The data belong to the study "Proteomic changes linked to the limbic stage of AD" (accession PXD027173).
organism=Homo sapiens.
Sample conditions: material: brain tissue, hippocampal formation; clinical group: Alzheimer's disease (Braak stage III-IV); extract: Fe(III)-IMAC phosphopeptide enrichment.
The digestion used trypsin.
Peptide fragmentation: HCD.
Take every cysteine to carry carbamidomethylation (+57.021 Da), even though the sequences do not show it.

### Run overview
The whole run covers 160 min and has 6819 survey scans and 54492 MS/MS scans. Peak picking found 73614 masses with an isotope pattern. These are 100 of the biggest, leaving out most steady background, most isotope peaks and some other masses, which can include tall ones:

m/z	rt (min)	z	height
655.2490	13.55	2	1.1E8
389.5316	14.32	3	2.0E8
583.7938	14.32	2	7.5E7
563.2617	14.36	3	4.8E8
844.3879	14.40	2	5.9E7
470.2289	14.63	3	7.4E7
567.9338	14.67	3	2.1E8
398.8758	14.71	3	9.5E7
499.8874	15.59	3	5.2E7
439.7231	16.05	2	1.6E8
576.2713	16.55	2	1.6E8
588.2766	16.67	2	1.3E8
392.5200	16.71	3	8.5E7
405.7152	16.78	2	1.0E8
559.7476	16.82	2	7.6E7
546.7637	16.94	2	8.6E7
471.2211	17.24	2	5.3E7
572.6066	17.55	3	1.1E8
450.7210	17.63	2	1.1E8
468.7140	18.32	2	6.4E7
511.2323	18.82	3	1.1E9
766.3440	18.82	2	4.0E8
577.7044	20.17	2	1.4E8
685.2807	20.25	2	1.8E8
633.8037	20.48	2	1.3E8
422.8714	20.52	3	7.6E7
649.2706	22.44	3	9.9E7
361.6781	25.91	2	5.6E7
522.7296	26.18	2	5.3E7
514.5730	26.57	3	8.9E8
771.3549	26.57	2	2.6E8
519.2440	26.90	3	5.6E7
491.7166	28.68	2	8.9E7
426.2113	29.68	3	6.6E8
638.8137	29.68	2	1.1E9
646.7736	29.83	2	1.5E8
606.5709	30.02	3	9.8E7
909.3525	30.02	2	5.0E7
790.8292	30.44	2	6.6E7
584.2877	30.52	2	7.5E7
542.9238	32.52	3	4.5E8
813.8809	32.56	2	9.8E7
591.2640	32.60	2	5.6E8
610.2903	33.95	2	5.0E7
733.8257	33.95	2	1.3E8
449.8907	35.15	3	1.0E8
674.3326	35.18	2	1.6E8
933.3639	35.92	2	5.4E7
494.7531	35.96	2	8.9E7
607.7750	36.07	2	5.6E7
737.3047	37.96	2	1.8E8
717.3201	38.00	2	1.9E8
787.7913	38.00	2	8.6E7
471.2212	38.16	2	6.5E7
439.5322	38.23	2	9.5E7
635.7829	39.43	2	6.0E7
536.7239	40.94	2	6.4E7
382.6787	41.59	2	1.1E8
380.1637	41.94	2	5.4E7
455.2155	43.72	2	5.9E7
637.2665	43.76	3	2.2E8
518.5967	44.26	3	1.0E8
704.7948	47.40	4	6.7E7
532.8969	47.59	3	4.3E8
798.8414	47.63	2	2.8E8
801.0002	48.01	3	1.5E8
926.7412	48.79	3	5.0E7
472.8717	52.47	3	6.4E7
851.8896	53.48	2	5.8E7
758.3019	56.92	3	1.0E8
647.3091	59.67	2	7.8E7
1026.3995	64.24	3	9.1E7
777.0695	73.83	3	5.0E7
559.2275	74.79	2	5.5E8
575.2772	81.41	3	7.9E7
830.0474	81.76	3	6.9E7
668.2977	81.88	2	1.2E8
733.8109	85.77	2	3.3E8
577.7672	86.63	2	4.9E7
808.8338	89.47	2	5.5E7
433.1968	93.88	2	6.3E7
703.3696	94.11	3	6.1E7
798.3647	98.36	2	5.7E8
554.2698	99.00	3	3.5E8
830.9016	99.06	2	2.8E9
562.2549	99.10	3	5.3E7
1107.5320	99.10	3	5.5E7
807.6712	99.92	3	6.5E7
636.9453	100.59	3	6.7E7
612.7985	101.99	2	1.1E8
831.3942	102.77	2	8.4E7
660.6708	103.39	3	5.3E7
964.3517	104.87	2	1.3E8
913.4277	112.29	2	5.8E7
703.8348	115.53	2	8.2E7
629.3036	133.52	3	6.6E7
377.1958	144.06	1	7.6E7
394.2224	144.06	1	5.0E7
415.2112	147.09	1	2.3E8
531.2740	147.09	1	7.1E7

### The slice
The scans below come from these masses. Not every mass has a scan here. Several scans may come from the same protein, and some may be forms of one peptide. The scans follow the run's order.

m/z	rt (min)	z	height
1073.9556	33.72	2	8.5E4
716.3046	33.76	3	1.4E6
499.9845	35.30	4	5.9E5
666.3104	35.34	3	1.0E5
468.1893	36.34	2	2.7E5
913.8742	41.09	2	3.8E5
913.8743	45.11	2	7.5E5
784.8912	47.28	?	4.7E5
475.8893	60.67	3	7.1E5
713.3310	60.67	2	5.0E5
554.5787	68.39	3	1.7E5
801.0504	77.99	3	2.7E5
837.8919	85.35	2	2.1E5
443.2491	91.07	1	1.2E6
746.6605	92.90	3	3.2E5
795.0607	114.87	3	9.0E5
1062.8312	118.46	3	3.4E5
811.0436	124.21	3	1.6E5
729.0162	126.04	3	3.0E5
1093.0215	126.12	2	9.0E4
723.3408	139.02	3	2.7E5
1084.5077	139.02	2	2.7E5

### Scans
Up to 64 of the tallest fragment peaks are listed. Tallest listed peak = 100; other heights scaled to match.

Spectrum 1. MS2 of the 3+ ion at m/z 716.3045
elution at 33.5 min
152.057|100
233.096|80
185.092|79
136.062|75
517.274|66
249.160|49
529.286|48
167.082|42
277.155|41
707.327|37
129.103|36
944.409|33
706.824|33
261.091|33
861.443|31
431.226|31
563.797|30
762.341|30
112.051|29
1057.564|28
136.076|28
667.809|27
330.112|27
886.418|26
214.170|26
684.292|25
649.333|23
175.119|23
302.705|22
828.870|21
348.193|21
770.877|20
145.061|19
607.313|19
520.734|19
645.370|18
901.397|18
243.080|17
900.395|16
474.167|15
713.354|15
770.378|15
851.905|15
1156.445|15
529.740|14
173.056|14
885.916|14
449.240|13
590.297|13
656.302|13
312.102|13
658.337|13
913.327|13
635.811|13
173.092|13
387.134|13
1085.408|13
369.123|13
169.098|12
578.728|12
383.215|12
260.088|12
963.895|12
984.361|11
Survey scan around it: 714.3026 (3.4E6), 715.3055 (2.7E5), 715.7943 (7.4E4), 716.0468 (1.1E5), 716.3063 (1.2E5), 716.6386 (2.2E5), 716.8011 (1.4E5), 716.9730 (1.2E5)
Top hit: EMSGSNETSS[+79.9663]PVSEKPSASR
ID confidence: high
Other possibilities: none in contention
Assignments:
175.119,y1
233.096,a2
243.080,b2-18
261.091,b2
330.112,b3-18
387.134,b4-18
431.226,y8^2
474.167,b5-18
517.274,y5
529.286,y10^2
563.797,y11-98^2
607.313,y12-98^2
645.370,y6
656.302,y12^2
706.824,y13^2
707.327,y13^2 13C
762.341,y14-18^2
861.443,y8
900.395,y17^2
1057.564,y10

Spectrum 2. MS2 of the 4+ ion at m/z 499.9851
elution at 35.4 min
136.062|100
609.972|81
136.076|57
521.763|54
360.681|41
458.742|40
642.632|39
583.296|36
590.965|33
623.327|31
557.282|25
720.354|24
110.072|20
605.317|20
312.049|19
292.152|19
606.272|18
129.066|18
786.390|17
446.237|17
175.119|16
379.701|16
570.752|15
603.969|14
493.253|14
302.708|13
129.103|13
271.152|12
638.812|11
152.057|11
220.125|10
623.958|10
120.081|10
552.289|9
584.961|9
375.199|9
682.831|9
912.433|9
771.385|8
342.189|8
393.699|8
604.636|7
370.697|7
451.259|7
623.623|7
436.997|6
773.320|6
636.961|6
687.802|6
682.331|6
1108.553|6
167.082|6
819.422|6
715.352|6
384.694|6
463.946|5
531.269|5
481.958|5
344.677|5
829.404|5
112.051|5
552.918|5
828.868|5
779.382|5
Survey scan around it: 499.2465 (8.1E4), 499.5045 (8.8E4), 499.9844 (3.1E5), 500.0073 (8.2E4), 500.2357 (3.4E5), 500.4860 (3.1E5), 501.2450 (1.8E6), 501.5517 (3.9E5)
Top hit: AGGRPPSYAGS[+79.9663]PVHHAAER
ID confidence: very high
Other possibilities: none in contention
Assignments:
110.072,imm. H
129.066,b2
136.076,imm. Y
175.119,y1
220.125,b5^2
271.152,internal GGR
292.152,y5^2
342.189,b4
360.681,y6^2
375.199,y3
384.694,b8-18^2
393.699,b8^2
446.237,y4
458.742,y8^2
493.253,y9-98^2
521.763,y10-98^2
557.282,y11-98^2
570.752,y10^2
583.296,y5
605.317,b7-18
606.272,y11^2
623.327,b7
623.623,y17^3
623.958,y17^3 13C
638.812,y12-98^2
642.632,y18^3
682.331,y13-98^2
682.831,y13-98^2 13C
687.802,y12^2
720.354,y6
779.382,y15-98^2
786.390,b8
819.422,y7

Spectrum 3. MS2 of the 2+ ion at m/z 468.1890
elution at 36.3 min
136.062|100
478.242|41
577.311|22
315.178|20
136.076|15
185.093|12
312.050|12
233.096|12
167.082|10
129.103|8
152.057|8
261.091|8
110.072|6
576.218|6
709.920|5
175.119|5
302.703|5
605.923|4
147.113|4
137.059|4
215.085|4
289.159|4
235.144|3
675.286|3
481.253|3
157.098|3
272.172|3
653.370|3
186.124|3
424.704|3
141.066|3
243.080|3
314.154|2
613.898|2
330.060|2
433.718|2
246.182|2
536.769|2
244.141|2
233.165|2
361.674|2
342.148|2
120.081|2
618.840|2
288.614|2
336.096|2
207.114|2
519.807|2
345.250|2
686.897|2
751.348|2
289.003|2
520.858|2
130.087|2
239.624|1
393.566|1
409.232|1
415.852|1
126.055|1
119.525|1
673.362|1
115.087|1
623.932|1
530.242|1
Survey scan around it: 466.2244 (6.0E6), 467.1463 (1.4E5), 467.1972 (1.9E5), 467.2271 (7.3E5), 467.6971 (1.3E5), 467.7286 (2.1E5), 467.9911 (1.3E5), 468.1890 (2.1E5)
Top hit: EMVYAS[+79.9663]R
ID confidence: very high
Other possibilities: none in contention
Assignments:
136.076,imm. Y
175.119,y1
233.096,a2
239.624,y4-98^2
243.080,b2-18
244.141,y2-98
261.091,b2
288.614,y4^2
289.159,y5-98^2
315.178,y3-98
342.148,b3-18
478.242,y4-98
576.218,y4
577.311,y5-98
675.286,y5

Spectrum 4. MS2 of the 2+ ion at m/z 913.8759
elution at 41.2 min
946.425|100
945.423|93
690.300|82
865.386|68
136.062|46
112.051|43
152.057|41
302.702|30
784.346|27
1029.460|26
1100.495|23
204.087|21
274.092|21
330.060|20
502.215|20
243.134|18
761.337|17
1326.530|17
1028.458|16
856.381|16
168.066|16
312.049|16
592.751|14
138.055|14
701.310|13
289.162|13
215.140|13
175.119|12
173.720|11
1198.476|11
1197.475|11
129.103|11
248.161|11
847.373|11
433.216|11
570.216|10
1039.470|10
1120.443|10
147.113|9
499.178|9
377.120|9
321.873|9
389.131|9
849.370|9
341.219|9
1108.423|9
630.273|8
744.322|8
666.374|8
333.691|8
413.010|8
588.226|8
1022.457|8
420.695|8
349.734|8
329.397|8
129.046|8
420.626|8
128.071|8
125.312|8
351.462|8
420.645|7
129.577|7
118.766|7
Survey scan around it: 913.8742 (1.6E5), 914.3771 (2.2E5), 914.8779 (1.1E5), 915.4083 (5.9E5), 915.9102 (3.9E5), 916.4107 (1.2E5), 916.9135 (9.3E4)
Top hit: IEGSN[+0.9840]GAAT[+79.9663]PSAPCGSGGR
ID confidence: high
Other possibilities: none in contention
Assignments:
175.119,y1
215.140,a2
243.134,b2
289.162,y3
389.131,internal EGSN[+0.9840]
433.216,y5
502.215,b5
630.273,b7
690.300,y7
701.310,b8
761.337,y8
784.346,b9-98
945.423,y10
946.425,y10 13C
1028.458,y11-98
1039.470,b12-98
1108.423,y11-18
1197.475,y12
1198.476,y12 13C

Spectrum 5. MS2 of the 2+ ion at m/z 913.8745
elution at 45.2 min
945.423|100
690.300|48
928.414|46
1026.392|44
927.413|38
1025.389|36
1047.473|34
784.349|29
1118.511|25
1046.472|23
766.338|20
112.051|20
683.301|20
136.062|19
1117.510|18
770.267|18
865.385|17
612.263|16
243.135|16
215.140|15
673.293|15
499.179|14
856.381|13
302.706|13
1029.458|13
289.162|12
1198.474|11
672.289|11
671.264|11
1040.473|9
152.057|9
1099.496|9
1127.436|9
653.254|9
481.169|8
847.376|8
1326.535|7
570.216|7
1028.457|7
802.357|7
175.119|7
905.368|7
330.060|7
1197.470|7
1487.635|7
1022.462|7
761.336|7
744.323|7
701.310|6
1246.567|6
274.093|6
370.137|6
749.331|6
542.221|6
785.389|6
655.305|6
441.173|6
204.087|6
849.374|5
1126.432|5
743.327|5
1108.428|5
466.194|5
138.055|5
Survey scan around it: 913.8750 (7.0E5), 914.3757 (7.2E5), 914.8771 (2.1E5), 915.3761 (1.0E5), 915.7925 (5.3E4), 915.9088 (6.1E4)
The same precursor as scan 4, but 4 min later. A modification may sit on another residue here, which would move the fragments between the two sites. Recurring here: that scan's b2, b8, y1, y3, y7, y8 and y12.
Top hit: IEGSN[+0.9840]GAATPS[+79.9663]APCGSGGR
ID confidence: high
Other possibilities: none in contention
Assignments:
175.119,y1
215.140,a2
243.135,b2
289.162,y3
612.263,b7-18
672.289,y7-18
683.301,b8-18
690.300,y7
701.310,b8
743.327,y8-18
761.336,y8
784.349,b9-18
802.357,b9
905.368,precursor-17^2
927.413,y10-98
1025.389,y10
1026.392,y10 13C
1028.457,y11-98
1099.496,y12-98
1108.428,y11-18
1126.432,y11
1197.470,y12

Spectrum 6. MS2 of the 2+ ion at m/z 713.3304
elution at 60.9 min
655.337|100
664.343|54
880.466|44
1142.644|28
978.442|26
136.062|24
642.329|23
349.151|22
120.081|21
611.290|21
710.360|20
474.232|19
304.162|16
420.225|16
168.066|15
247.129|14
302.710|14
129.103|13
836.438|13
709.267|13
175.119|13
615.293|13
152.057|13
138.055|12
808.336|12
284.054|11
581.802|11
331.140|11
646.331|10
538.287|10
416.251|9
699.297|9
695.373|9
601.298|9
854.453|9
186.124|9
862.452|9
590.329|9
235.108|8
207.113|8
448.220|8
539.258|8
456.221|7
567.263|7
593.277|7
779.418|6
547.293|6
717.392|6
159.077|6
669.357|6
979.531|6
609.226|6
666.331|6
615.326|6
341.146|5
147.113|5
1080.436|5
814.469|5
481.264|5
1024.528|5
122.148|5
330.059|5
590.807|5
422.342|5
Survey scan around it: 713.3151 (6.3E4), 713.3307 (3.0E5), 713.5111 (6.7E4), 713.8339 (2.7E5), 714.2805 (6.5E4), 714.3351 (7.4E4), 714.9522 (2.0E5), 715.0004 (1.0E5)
Top hit: FSNVGLVHTS[+79.9663]ER
ID confidence: high
Other possibilities: FSNVGLVHT[+79.9663]SER (very low)
The fragments leave the site open.
Assignments (top candidate):
120.081,imm. F
175.119,y1
207.113,a2
235.108,b2
304.162,y2
331.140,b3-18
349.151,b3
420.225,a4
448.220,b4
474.232,y4-98
539.258,y9^2
547.293,y10-98^2
590.807,y11-98^2
601.298,b6-17
611.290,y5-98
664.343,precursor-98^2
709.267,y5
710.360,y6-98
717.392,b7
808.336,y6
836.438,b8-18
854.453,b8
880.466,y8-98
978.442,y8
979.531,y9-98
1024.528,b10-98

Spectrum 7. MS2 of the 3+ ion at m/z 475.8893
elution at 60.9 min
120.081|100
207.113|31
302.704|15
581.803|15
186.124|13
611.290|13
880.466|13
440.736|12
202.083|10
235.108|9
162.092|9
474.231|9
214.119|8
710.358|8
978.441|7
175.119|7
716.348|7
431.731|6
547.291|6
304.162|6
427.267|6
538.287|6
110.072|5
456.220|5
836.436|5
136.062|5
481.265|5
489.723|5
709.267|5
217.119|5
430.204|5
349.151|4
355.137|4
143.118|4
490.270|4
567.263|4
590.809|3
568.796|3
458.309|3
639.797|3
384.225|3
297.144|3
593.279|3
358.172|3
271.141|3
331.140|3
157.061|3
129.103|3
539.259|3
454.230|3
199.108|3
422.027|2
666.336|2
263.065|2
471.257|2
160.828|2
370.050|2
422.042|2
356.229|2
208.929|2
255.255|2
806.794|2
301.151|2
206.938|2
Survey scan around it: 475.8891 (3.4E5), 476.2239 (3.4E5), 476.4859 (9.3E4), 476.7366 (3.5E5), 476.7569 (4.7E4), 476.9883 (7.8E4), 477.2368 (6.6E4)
Same neutral mass as scan 6, at another charge and at about the same time. Recurring here: that scan's b2, b3, y1, y2, y5, y8 and y9^2.
Top hit: FSNVGLVHTS[+79.9663]ER
ID confidence: moderate
Other possibilities: FSNVGLVHT[+79.9663]SER (very low)
The fragments leave the site open.
Assignments (top candidate):
110.072,imm. H
120.081,imm. F
175.119,y1
186.124,internal NV-28
202.083,internal SN
207.113,a2
214.119,internal NV
235.108,b2
271.141,internal NVG
301.151,internal SNV
304.162,y2
331.140,b3-18
349.151,b3
355.137,y5^2
358.172,internal SNVG
384.225,internal NVGL
430.204,b4-18
440.736,y8-98^2
474.231,y4-98
489.723,y8^2
490.270,y9-98^2
539.259,y9^2
547.291,y10-98^2
590.809,y11-98^2
611.290,y5-98
639.797,y11^2
709.267,y5
710.358,y6-98
836.436,b8-18
880.466,y8-98
978.441,y8

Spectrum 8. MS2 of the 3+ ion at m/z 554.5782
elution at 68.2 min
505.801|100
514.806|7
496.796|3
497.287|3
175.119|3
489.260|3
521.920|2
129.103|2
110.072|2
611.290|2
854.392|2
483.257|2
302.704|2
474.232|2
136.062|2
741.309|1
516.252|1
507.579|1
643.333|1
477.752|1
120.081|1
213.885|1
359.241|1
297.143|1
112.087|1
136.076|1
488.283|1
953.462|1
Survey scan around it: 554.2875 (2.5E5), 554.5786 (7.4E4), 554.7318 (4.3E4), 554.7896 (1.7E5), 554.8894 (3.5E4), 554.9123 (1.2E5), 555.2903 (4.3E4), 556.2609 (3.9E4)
Top hit: RFS[+79.9663]NVGLVHTS[+79.9663]ER
ID confidence: low
Other possibilities: RFS[+79.9663]NVGLVHT[+79.9663]SER (very low)
The fragments leave the site open.
Assignments (top candidate):
110.072,imm. H
112.087,imm. R-17
120.081,imm. F
175.119,y1
474.232,y4-98
521.920,precursor-98^3
611.290,y5-98
643.333,b6-98
741.309,b6
854.392,b7
953.462,b8

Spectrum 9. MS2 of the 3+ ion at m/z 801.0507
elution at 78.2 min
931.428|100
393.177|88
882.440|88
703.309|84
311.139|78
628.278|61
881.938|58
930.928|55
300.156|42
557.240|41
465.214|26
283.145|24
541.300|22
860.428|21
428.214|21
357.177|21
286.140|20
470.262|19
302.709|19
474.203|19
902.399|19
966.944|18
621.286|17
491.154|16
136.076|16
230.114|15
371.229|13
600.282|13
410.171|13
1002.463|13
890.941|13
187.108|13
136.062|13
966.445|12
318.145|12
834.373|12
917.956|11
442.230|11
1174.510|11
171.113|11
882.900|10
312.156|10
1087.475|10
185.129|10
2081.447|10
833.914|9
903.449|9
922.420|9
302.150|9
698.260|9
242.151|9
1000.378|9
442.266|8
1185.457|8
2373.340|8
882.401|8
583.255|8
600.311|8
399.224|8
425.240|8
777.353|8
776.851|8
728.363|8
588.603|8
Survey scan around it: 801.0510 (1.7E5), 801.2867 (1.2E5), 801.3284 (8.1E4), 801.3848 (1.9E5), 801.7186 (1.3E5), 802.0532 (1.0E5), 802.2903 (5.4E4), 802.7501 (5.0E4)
Top hit: LADVAAPPGGPPPPHS[+79.9663]PYSGPPSR
ID confidence: high
Other possibilities: none in contention
Assignments:
136.076,imm. Y
185.129,b2
242.151,internal VAA
286.140,internal ADV
300.156,b3
357.177,internal ADVA
371.229,a4
399.224,b4
442.266,a5
470.262,b5
541.300,b6
600.311,y6
776.851,y14^2
777.353,y14^2 13C
860.428,y8
881.938,y18-98^2
882.401,y17^2
882.440,y18-98^2 13C
882.900,y17^2 13C
922.420,y18-17^2
930.928,y18^2
931.428,y18^2 13C
966.445,y19^2
966.944,y19^2 13C

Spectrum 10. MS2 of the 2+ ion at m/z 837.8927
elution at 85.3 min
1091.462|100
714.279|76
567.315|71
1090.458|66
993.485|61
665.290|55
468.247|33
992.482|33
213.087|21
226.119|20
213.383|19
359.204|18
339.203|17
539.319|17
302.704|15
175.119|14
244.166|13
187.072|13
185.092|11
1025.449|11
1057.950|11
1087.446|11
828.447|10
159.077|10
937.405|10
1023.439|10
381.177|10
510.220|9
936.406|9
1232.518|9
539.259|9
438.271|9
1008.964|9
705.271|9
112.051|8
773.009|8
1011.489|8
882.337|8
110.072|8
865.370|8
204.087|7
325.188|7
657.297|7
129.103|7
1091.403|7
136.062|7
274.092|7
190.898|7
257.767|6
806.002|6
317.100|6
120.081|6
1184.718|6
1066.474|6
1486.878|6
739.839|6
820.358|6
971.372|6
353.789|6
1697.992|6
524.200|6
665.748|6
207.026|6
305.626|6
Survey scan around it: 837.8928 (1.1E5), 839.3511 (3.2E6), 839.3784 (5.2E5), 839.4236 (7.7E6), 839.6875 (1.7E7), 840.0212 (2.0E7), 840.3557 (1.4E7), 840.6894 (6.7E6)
Top hit: no peptide assigned

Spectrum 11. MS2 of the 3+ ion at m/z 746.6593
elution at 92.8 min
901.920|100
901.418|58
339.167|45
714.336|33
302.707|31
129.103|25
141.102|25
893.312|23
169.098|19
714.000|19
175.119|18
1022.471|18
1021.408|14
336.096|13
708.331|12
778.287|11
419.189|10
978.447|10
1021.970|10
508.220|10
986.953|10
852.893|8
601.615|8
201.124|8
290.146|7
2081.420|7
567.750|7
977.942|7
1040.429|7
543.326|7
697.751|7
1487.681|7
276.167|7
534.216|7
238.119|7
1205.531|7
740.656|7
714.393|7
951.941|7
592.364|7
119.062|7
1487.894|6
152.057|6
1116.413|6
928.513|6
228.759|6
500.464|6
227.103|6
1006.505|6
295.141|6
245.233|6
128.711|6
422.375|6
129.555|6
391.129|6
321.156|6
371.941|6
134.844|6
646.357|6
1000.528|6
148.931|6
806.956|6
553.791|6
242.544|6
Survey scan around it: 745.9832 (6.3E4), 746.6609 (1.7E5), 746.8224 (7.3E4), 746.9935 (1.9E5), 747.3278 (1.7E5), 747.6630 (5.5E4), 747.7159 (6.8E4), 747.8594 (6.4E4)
Top hit: PAS[+79.9663]TPPIMASAIKDEDDEDR
ID confidence: high
Other possibilities: none in contention
Assignments:
141.102,a2
169.098,b2
175.119,y1
238.119,b3-98
290.146,y2
336.096,b3
339.167,b4-98
419.189,y3
534.216,y4
567.750,y9^2
646.357,b7-98
714.000,precursor-98^3
714.336,precursor-98^3 13C
740.656,precursor-18^3
778.287,y6
893.312,y7
901.418,y16^2
901.920,y16^2 13C
951.941,y17^2
1006.505,b11-98
1021.408,y8
1021.970,y19-98^2
1022.471,y19-98^2 13C
1205.531,y10

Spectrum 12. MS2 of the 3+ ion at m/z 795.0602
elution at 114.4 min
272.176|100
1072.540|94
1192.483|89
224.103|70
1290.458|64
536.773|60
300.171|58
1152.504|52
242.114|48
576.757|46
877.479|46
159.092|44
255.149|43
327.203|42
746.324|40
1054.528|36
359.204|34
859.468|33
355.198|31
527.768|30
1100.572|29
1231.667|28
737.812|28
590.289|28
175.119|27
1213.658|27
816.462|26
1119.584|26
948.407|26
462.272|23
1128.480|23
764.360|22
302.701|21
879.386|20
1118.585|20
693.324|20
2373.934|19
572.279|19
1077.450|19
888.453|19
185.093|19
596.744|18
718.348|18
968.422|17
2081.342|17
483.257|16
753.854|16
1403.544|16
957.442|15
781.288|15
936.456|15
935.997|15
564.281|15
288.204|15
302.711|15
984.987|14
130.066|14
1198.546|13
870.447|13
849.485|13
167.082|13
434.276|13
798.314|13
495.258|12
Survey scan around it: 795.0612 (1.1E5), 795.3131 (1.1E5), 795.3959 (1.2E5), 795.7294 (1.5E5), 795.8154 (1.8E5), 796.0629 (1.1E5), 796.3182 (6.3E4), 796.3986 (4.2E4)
Top hit: LASGSPPPGLPSGLPSGLQSGS[+79.9663]PSR
ID confidence: moderate
Other possibilities: LASGSPPPGLPSGLPSGLQS[+79.9663]GSPSR (very low)
The fragments leave the site open.
Assignments (top candidate):
175.119,y1
224.103,internal GSP-18
242.114,internal GSP
355.198,internal GLPS
359.204,y3
462.272,internal PPPGL
483.257,internal PSGLQ
495.258,b6-18
527.768,y11-98^2
572.279,y6-98
576.757,y11^2
753.854,y15^2
781.288,y7-17
798.314,y7
849.485,a10
859.468,b10-18
870.447,y9-98
877.479,b10
968.422,y9
1054.528,y11-98
1100.572,b13-18
1118.585,b13
1119.584,b13 13C
1152.504,y11
1213.658,b14-18
1231.667,b14

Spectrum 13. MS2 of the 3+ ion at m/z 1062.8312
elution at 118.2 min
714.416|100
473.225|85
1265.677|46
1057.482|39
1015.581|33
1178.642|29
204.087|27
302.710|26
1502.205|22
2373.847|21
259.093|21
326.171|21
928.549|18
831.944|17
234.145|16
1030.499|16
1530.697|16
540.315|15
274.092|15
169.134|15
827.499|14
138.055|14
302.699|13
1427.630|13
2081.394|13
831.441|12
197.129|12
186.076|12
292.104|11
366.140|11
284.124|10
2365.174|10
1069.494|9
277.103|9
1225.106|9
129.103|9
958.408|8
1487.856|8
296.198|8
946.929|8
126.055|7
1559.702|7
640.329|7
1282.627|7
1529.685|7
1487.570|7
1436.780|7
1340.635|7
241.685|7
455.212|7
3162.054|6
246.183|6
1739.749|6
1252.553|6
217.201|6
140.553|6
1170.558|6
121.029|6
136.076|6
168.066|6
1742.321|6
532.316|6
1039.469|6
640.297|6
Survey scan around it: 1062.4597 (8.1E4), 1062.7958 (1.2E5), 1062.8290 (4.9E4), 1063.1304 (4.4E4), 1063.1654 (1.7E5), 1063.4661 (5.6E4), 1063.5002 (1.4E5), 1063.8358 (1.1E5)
Top hit: IS[+79.9663]LNDDEEEKGTNPEGLSYSTLPGNVISK
ID confidence: high
Other possibilities: none in contention
Assignments:
129.103,y1-18
136.076,imm. Y
234.145,y2
284.124,internal PEG
296.198,b3-98
640.297,b6-98
714.416,y7
827.499,y8
831.441,y16^2
831.944,y16^2 13C
928.549,y9
1015.581,y10
1178.642,y11
1225.106,y23^2
1265.677,y12
1282.627,y24^2
1427.630,b13-98

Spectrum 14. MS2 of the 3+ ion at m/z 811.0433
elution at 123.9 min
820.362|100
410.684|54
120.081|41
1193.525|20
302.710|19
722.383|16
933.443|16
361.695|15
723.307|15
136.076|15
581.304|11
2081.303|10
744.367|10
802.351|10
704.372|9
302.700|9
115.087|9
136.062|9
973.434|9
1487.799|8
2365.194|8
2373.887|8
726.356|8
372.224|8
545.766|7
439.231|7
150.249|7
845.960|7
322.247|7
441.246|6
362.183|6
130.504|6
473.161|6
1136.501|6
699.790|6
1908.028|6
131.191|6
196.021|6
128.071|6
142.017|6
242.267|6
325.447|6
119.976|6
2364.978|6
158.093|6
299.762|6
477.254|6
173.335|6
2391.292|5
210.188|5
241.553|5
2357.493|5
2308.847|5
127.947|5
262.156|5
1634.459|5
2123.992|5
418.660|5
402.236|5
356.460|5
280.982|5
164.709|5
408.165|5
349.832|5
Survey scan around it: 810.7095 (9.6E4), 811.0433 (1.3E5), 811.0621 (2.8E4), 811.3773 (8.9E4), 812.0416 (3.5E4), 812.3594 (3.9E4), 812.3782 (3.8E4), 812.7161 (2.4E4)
Top hit: AAGGGGPLYGDGYGFRLPPSS[+79.9663]PQK as its M+2 isotope
ID confidence: high
Other possibilities: none in contention
Assignments:
115.087,a2
120.081,imm. F
136.076,imm. Y
361.695,y7-98^2
372.224,y3
410.684,y7^2
441.246,y4-98
581.304,b8
722.383,y7-98
723.307,y6
726.356,b9-18
744.367,b9
802.351,y7-18
820.362,y7
933.443,y8
973.434,b12
1136.501,b13
1193.525,b14

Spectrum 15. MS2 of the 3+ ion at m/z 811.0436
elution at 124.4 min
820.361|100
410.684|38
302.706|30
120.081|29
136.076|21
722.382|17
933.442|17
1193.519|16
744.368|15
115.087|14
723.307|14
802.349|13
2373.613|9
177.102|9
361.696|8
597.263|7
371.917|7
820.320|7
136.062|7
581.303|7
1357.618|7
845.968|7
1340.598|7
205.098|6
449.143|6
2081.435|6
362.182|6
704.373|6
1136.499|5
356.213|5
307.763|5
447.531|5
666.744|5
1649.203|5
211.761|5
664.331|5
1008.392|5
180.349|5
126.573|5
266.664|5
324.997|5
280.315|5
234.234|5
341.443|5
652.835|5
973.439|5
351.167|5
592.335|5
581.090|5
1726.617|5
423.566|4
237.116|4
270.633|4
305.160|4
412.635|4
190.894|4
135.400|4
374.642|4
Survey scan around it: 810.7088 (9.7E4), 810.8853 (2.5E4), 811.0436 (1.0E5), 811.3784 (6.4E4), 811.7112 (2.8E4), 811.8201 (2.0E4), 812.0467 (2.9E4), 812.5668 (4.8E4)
Top hit: AAGGGGPLYGDGYGFRLPPSS[+79.9663]PQK as its M+2 isotope
ID confidence: moderate
Other possibilities: AAGGGGPLYGDGYGFRLPPS[+79.9663]SPQK as its M+2 isotope (very low)
The fragments leave the site open.
Assignments (top candidate):
115.087,a2
120.081,imm. F
136.076,imm. Y
177.102,internal GF-28
205.098,internal GF
361.696,y7-98^2
410.684,y7^2
449.143,internal PPSS[+79.9663]
581.303,b8
722.382,y7-98
723.307,y6
744.368,b9
802.349,y7-18
820.361,y7
933.442,y8
973.439,b12
1136.499,b13
1193.519,b14
1340.598,b15

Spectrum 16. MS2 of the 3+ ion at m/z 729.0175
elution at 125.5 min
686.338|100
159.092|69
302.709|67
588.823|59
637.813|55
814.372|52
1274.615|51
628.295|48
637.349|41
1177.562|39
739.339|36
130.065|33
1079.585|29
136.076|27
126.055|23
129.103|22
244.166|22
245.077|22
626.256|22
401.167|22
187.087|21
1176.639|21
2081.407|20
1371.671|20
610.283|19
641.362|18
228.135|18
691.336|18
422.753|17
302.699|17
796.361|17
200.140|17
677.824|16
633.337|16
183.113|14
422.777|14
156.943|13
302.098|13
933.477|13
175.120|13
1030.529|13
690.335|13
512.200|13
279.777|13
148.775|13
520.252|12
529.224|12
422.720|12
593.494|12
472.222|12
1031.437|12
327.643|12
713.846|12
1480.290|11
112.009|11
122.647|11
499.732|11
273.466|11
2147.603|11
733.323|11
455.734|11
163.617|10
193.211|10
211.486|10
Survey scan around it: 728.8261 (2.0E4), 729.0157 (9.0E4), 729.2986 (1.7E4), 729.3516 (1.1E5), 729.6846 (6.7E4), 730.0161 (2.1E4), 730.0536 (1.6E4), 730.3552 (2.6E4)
Top hit: QVDEGVWPPPNNLLSQS[+79.9663]PK
ID confidence: high
Other possibilities: QVDEGVWPPPNNLLS[+79.9663]QSPK (very low)
The fragments leave the site open.
Assignments (top candidate):
129.103,y1-18
159.092,imm. W
200.140,a2
228.135,b2
244.166,y2
245.077,internal DE
302.098,internal DEG
401.167,internal VDEG
472.222,internal EGVW
512.200,b5-17
520.252,internal PPPNN
529.224,b5
588.823,y11-98^2
610.283,b6-18
626.256,y5
628.295,b6
633.337,internal PPPNNL
637.349,y12-98^2
637.813,y11^2
641.362,y6-98
677.824,y12-17^2
686.338,y12^2
739.339,y6
796.361,b7-18
814.372,b7
1079.585,y10-98
1176.639,y11-98
1177.562,y10
1274.615,y11
1371.671,y12

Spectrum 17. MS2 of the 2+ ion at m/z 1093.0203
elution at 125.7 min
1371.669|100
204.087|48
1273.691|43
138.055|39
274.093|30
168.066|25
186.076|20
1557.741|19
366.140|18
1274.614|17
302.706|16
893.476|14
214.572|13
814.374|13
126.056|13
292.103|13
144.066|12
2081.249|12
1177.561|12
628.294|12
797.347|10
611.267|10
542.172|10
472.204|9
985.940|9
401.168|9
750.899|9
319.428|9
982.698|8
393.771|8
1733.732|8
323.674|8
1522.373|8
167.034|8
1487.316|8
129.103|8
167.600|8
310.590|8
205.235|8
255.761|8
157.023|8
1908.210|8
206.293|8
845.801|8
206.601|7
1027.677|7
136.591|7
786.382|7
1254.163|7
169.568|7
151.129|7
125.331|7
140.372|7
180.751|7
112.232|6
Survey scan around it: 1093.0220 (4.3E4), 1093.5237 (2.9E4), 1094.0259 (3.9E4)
Same neutral mass as scan 16, in a different charge state and at about the same time. Shared peaks include scan 16's b6, b7, y10, y11 and y12.
Top hit: QVDEGVWPPPNNLLSQS[+79.9663]PK
ID confidence: low
Other possibilities: QVDEGVWPPPNNLLS[+79.9663]QSPK (very low)
The fragments leave the site open.
Assignments (top candidate):
129.103,y1-18
401.168,internal VDEG
472.204,b4
611.267,b6-17
628.294,b6
786.382,a7
797.347,b7-17
814.374,b7
1177.561,y10
1273.691,y12-98
1274.614,y11
1371.669,y12
1557.741,y13

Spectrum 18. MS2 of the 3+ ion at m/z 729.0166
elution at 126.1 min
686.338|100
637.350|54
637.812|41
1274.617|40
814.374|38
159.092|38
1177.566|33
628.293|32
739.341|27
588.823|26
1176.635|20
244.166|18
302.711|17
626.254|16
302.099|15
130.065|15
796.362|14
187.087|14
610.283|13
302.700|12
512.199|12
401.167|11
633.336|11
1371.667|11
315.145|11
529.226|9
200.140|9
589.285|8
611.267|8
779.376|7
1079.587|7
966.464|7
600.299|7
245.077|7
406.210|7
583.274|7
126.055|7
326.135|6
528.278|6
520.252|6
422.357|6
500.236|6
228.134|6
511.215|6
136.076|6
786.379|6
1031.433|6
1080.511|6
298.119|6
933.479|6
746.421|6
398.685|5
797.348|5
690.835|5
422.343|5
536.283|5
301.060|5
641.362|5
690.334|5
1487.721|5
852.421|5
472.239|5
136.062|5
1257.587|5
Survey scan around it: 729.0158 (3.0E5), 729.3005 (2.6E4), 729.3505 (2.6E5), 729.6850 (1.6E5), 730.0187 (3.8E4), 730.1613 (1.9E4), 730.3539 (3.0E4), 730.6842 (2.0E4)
Same precursor as scan 16. Shared peaks include that scan's y2, y5, y6, y10, y11, y11^2, y12 and y12^2.
Top hit: QVDEGVWPPPNNLLSQS[+79.9663]PK
ID confidence: high
Other possibilities: QVDEGVWPPPNNLLS[+79.9663]QSPK (very low)
The fragments leave the site open.
Assignments (top candidate):
159.092,imm. W
200.140,a2
228.134,b2
244.166,y2
245.077,internal DE
302.099,internal DEG
326.135,b3-17
401.167,internal VDEG
406.210,internal PPPN
511.215,b5-18
512.199,b5-17
520.252,internal PPPNN
528.278,y5-98
529.226,b5
536.283,internal PPNNL
588.823,y11-98^2
589.285,y10^2
600.299,a6
610.283,b6-18
611.267,b6-17
626.254,y5
628.293,b6
633.336,internal PPPNNL
637.350,y12-98^2
637.812,y11^2
641.362,y6-98
686.338,y12^2
739.341,y6
779.376,y13^2
786.379,a7
796.362,b7-18
797.348,b7-17
814.374,b7
852.421,y7
966.464,y8
1079.587,y10-98
1080.511,y9
1176.635,y11-98
1177.566,y10
1257.587,y11-17
1274.617,y11
1371.667,y12

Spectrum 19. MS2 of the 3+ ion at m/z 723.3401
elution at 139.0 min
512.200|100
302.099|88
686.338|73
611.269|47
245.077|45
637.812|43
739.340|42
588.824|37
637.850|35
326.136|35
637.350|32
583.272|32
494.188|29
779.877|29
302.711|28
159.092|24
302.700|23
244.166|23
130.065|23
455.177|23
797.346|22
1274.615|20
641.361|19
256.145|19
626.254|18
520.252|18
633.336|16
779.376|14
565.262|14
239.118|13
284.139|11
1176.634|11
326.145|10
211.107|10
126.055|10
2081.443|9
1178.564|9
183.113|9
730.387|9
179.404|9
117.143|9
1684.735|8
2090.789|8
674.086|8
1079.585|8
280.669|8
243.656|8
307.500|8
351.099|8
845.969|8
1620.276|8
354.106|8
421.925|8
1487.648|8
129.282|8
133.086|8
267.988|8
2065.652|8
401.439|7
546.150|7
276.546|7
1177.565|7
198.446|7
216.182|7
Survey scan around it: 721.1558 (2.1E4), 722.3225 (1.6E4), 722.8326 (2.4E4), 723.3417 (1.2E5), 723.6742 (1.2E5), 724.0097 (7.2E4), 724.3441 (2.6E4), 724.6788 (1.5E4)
Against scan 18, this peptide measures about 17.03 Da lighter. Shared peaks include scan 18's y2, y5, y6, y10, y11, y11^2, y12^2 and y13^2. Shifted by that mass: that scan's b2 to 211.107, b5 to 512.200, b6 to 611.269, b7 to 797.346.
Top hit: [-17.0265]-QVDEGVWPPPNNLLSQS[+79.9663]PK
ID confidence: high
Other possibilities: [-17.0265]-QVDEGVWPPPNNLLS[+79.9663]QSPK (very low)
The fragments leave the site open.
Assignments (top candidate):
159.092,imm. W
183.113,a2
211.107,b2
244.166,y2
245.077,internal DE
256.145,internal WP-28
284.139,internal WP
302.099,internal DEG
326.136,b3
326.145,internal PNN
455.177,b4
494.188,b5-18
512.200,b5
520.252,internal PPPNN
583.272,a6
588.824,y11-98^2
611.269,b6
626.254,y5
633.336,internal PPPNNL
637.350,y12-98^2
637.812,y11^2
637.850,y12-98^2 13C
641.361,y6-98
686.338,y12^2
730.387,y13-98^2
739.340,y6
779.376,y13^2
797.346,b7
1079.585,y10-98
1176.634,y11-98
1177.565,y10
1178.564,y10 13C
1274.615,y11

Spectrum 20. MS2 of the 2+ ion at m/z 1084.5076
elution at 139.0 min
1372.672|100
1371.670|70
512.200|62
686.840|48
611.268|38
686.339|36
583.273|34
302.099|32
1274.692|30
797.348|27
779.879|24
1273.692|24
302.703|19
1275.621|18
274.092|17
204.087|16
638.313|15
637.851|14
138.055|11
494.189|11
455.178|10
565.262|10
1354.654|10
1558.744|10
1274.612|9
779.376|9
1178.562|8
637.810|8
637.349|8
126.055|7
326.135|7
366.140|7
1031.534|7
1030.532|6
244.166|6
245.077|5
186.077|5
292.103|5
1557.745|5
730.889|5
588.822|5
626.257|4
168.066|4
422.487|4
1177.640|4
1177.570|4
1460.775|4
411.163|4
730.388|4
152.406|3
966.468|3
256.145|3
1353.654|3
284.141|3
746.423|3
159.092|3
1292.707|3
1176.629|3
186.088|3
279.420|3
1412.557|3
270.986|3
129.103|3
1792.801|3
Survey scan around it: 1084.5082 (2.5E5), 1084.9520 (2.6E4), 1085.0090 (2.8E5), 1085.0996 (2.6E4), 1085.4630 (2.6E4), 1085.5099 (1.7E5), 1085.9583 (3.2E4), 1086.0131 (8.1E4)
Same neutral mass as scan 19, in a different charge state and at about the same time. The peaks in common include scan 19's b7, y2, y5, y10, y11, y11^2, y12^2 and y13^2.
Top hit: [-17.0265]-QVDEGVWPPPNNLLSQS[+79.9663]PK
ID confidence: high
Other possibilities: none in contention
Assignments:
129.103,y1-18
159.092,imm. W
244.166,y2
245.077,internal DE
256.145,internal WP-28
284.141,internal WP
302.099,internal DEG
326.135,b3
411.163,y3
455.178,b4
494.189,b5-18
512.200,b5
583.273,a6
588.822,y11-98^2
611.268,b6
626.257,y5
637.349,y12-98^2
637.810,y11^2
686.339,y12^2
686.840,y12^2 13C
730.388,y13-98^2
730.889,y13-98^2 13C
779.376,y13^2
797.348,b7
966.468,y8
1176.629,y11-98
1177.570,y10
1273.692,y12-98
1274.612,y11
1274.692,y12-98 13C
1353.654,y12-18
1354.654,y12-17
1371.670,y12
1372.672,y12 13C
1557.745,y13

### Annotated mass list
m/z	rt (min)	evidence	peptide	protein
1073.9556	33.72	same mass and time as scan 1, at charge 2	EMSGSNETSS[+79.9663]PVSEKPSASR	SRCIN1
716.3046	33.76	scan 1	EMSGSNETSS[+79.9663]PVSEKPSASR	SRCIN1
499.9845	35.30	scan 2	AGGRPPSYAGS[+79.9663]PVHHAAER	SRCIN1
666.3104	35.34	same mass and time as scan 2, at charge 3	AGGRPPSYAGS[+79.9663]PVHHAAER	SRCIN1
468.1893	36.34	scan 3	EMVYAS[+79.9663]R	SRCIN1
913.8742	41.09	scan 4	IEGSN[+0.9840]GAAT[+79.9663]PSAPCGSGGR	SRCIN1
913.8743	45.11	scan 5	IEGSN[+0.9840]GAATPS[+79.9663]APCGSGGR	SRCIN1
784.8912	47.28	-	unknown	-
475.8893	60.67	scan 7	FSNVGLVHTS[+79.9663]ER (site uncertain)	SRCIN1
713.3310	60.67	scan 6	FSNVGLVHTS[+79.9663]ER (site uncertain)	SRCIN1
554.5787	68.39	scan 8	RFS[+79.9663]NVGLVHTS[+79.9663]ER (site uncertain)	SRCIN1
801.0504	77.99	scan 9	LADVAAPPGGPPPPHS[+79.9663]PYSGPPSR	SRCIN1
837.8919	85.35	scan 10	unknown	-
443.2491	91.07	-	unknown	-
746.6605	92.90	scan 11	PAS[+79.9663]TPPIMASAIKDEDDEDR	SRCIN1
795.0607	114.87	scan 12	LASGSPPPGLPSGLPSGLQSGS[+79.9663]PSR (site uncertain)	SRCIN1
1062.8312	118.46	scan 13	IS[+79.9663]LNDDEEEKGTNPEGLSYSTLPGNVISK	ADGRB3
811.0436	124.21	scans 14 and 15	AAGGGGPLYGDGYGFRLPPSS[+79.9663]PQK as its M+2 isotope	SRCIN1
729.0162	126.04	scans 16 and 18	QVDEGVWPPPNNLLSQS[+79.9663]PK (site uncertain)	SRCIN1
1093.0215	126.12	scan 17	QVDEGVWPPPNNLLSQS[+79.9663]PK (site uncertain)	SRCIN1
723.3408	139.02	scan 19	[-17.0265]-QVDEGVWPPPNNLLSQS[+79.9663]PK (site uncertain)	SRCIN1
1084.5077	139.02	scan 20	[-17.0265]-QVDEGVWPPPNNLLSQS[+79.9663]PK	SRCIN1

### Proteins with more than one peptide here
- Scans 1, 2, 3, 4, 5, 6, 7, 8, 9, 11, 12, 14, 15, 16, 17, 18, 19 and 20: 11 peptides of SRC kinase signaling inhibitor 1 (SRCIN1, Q9C0H9). These scans cover residues 43-55, 280-286, 303-327, 333-351, 454-501, 601-619, 828-846, 1065-1084 and 1146-1165 of its 1183 residues.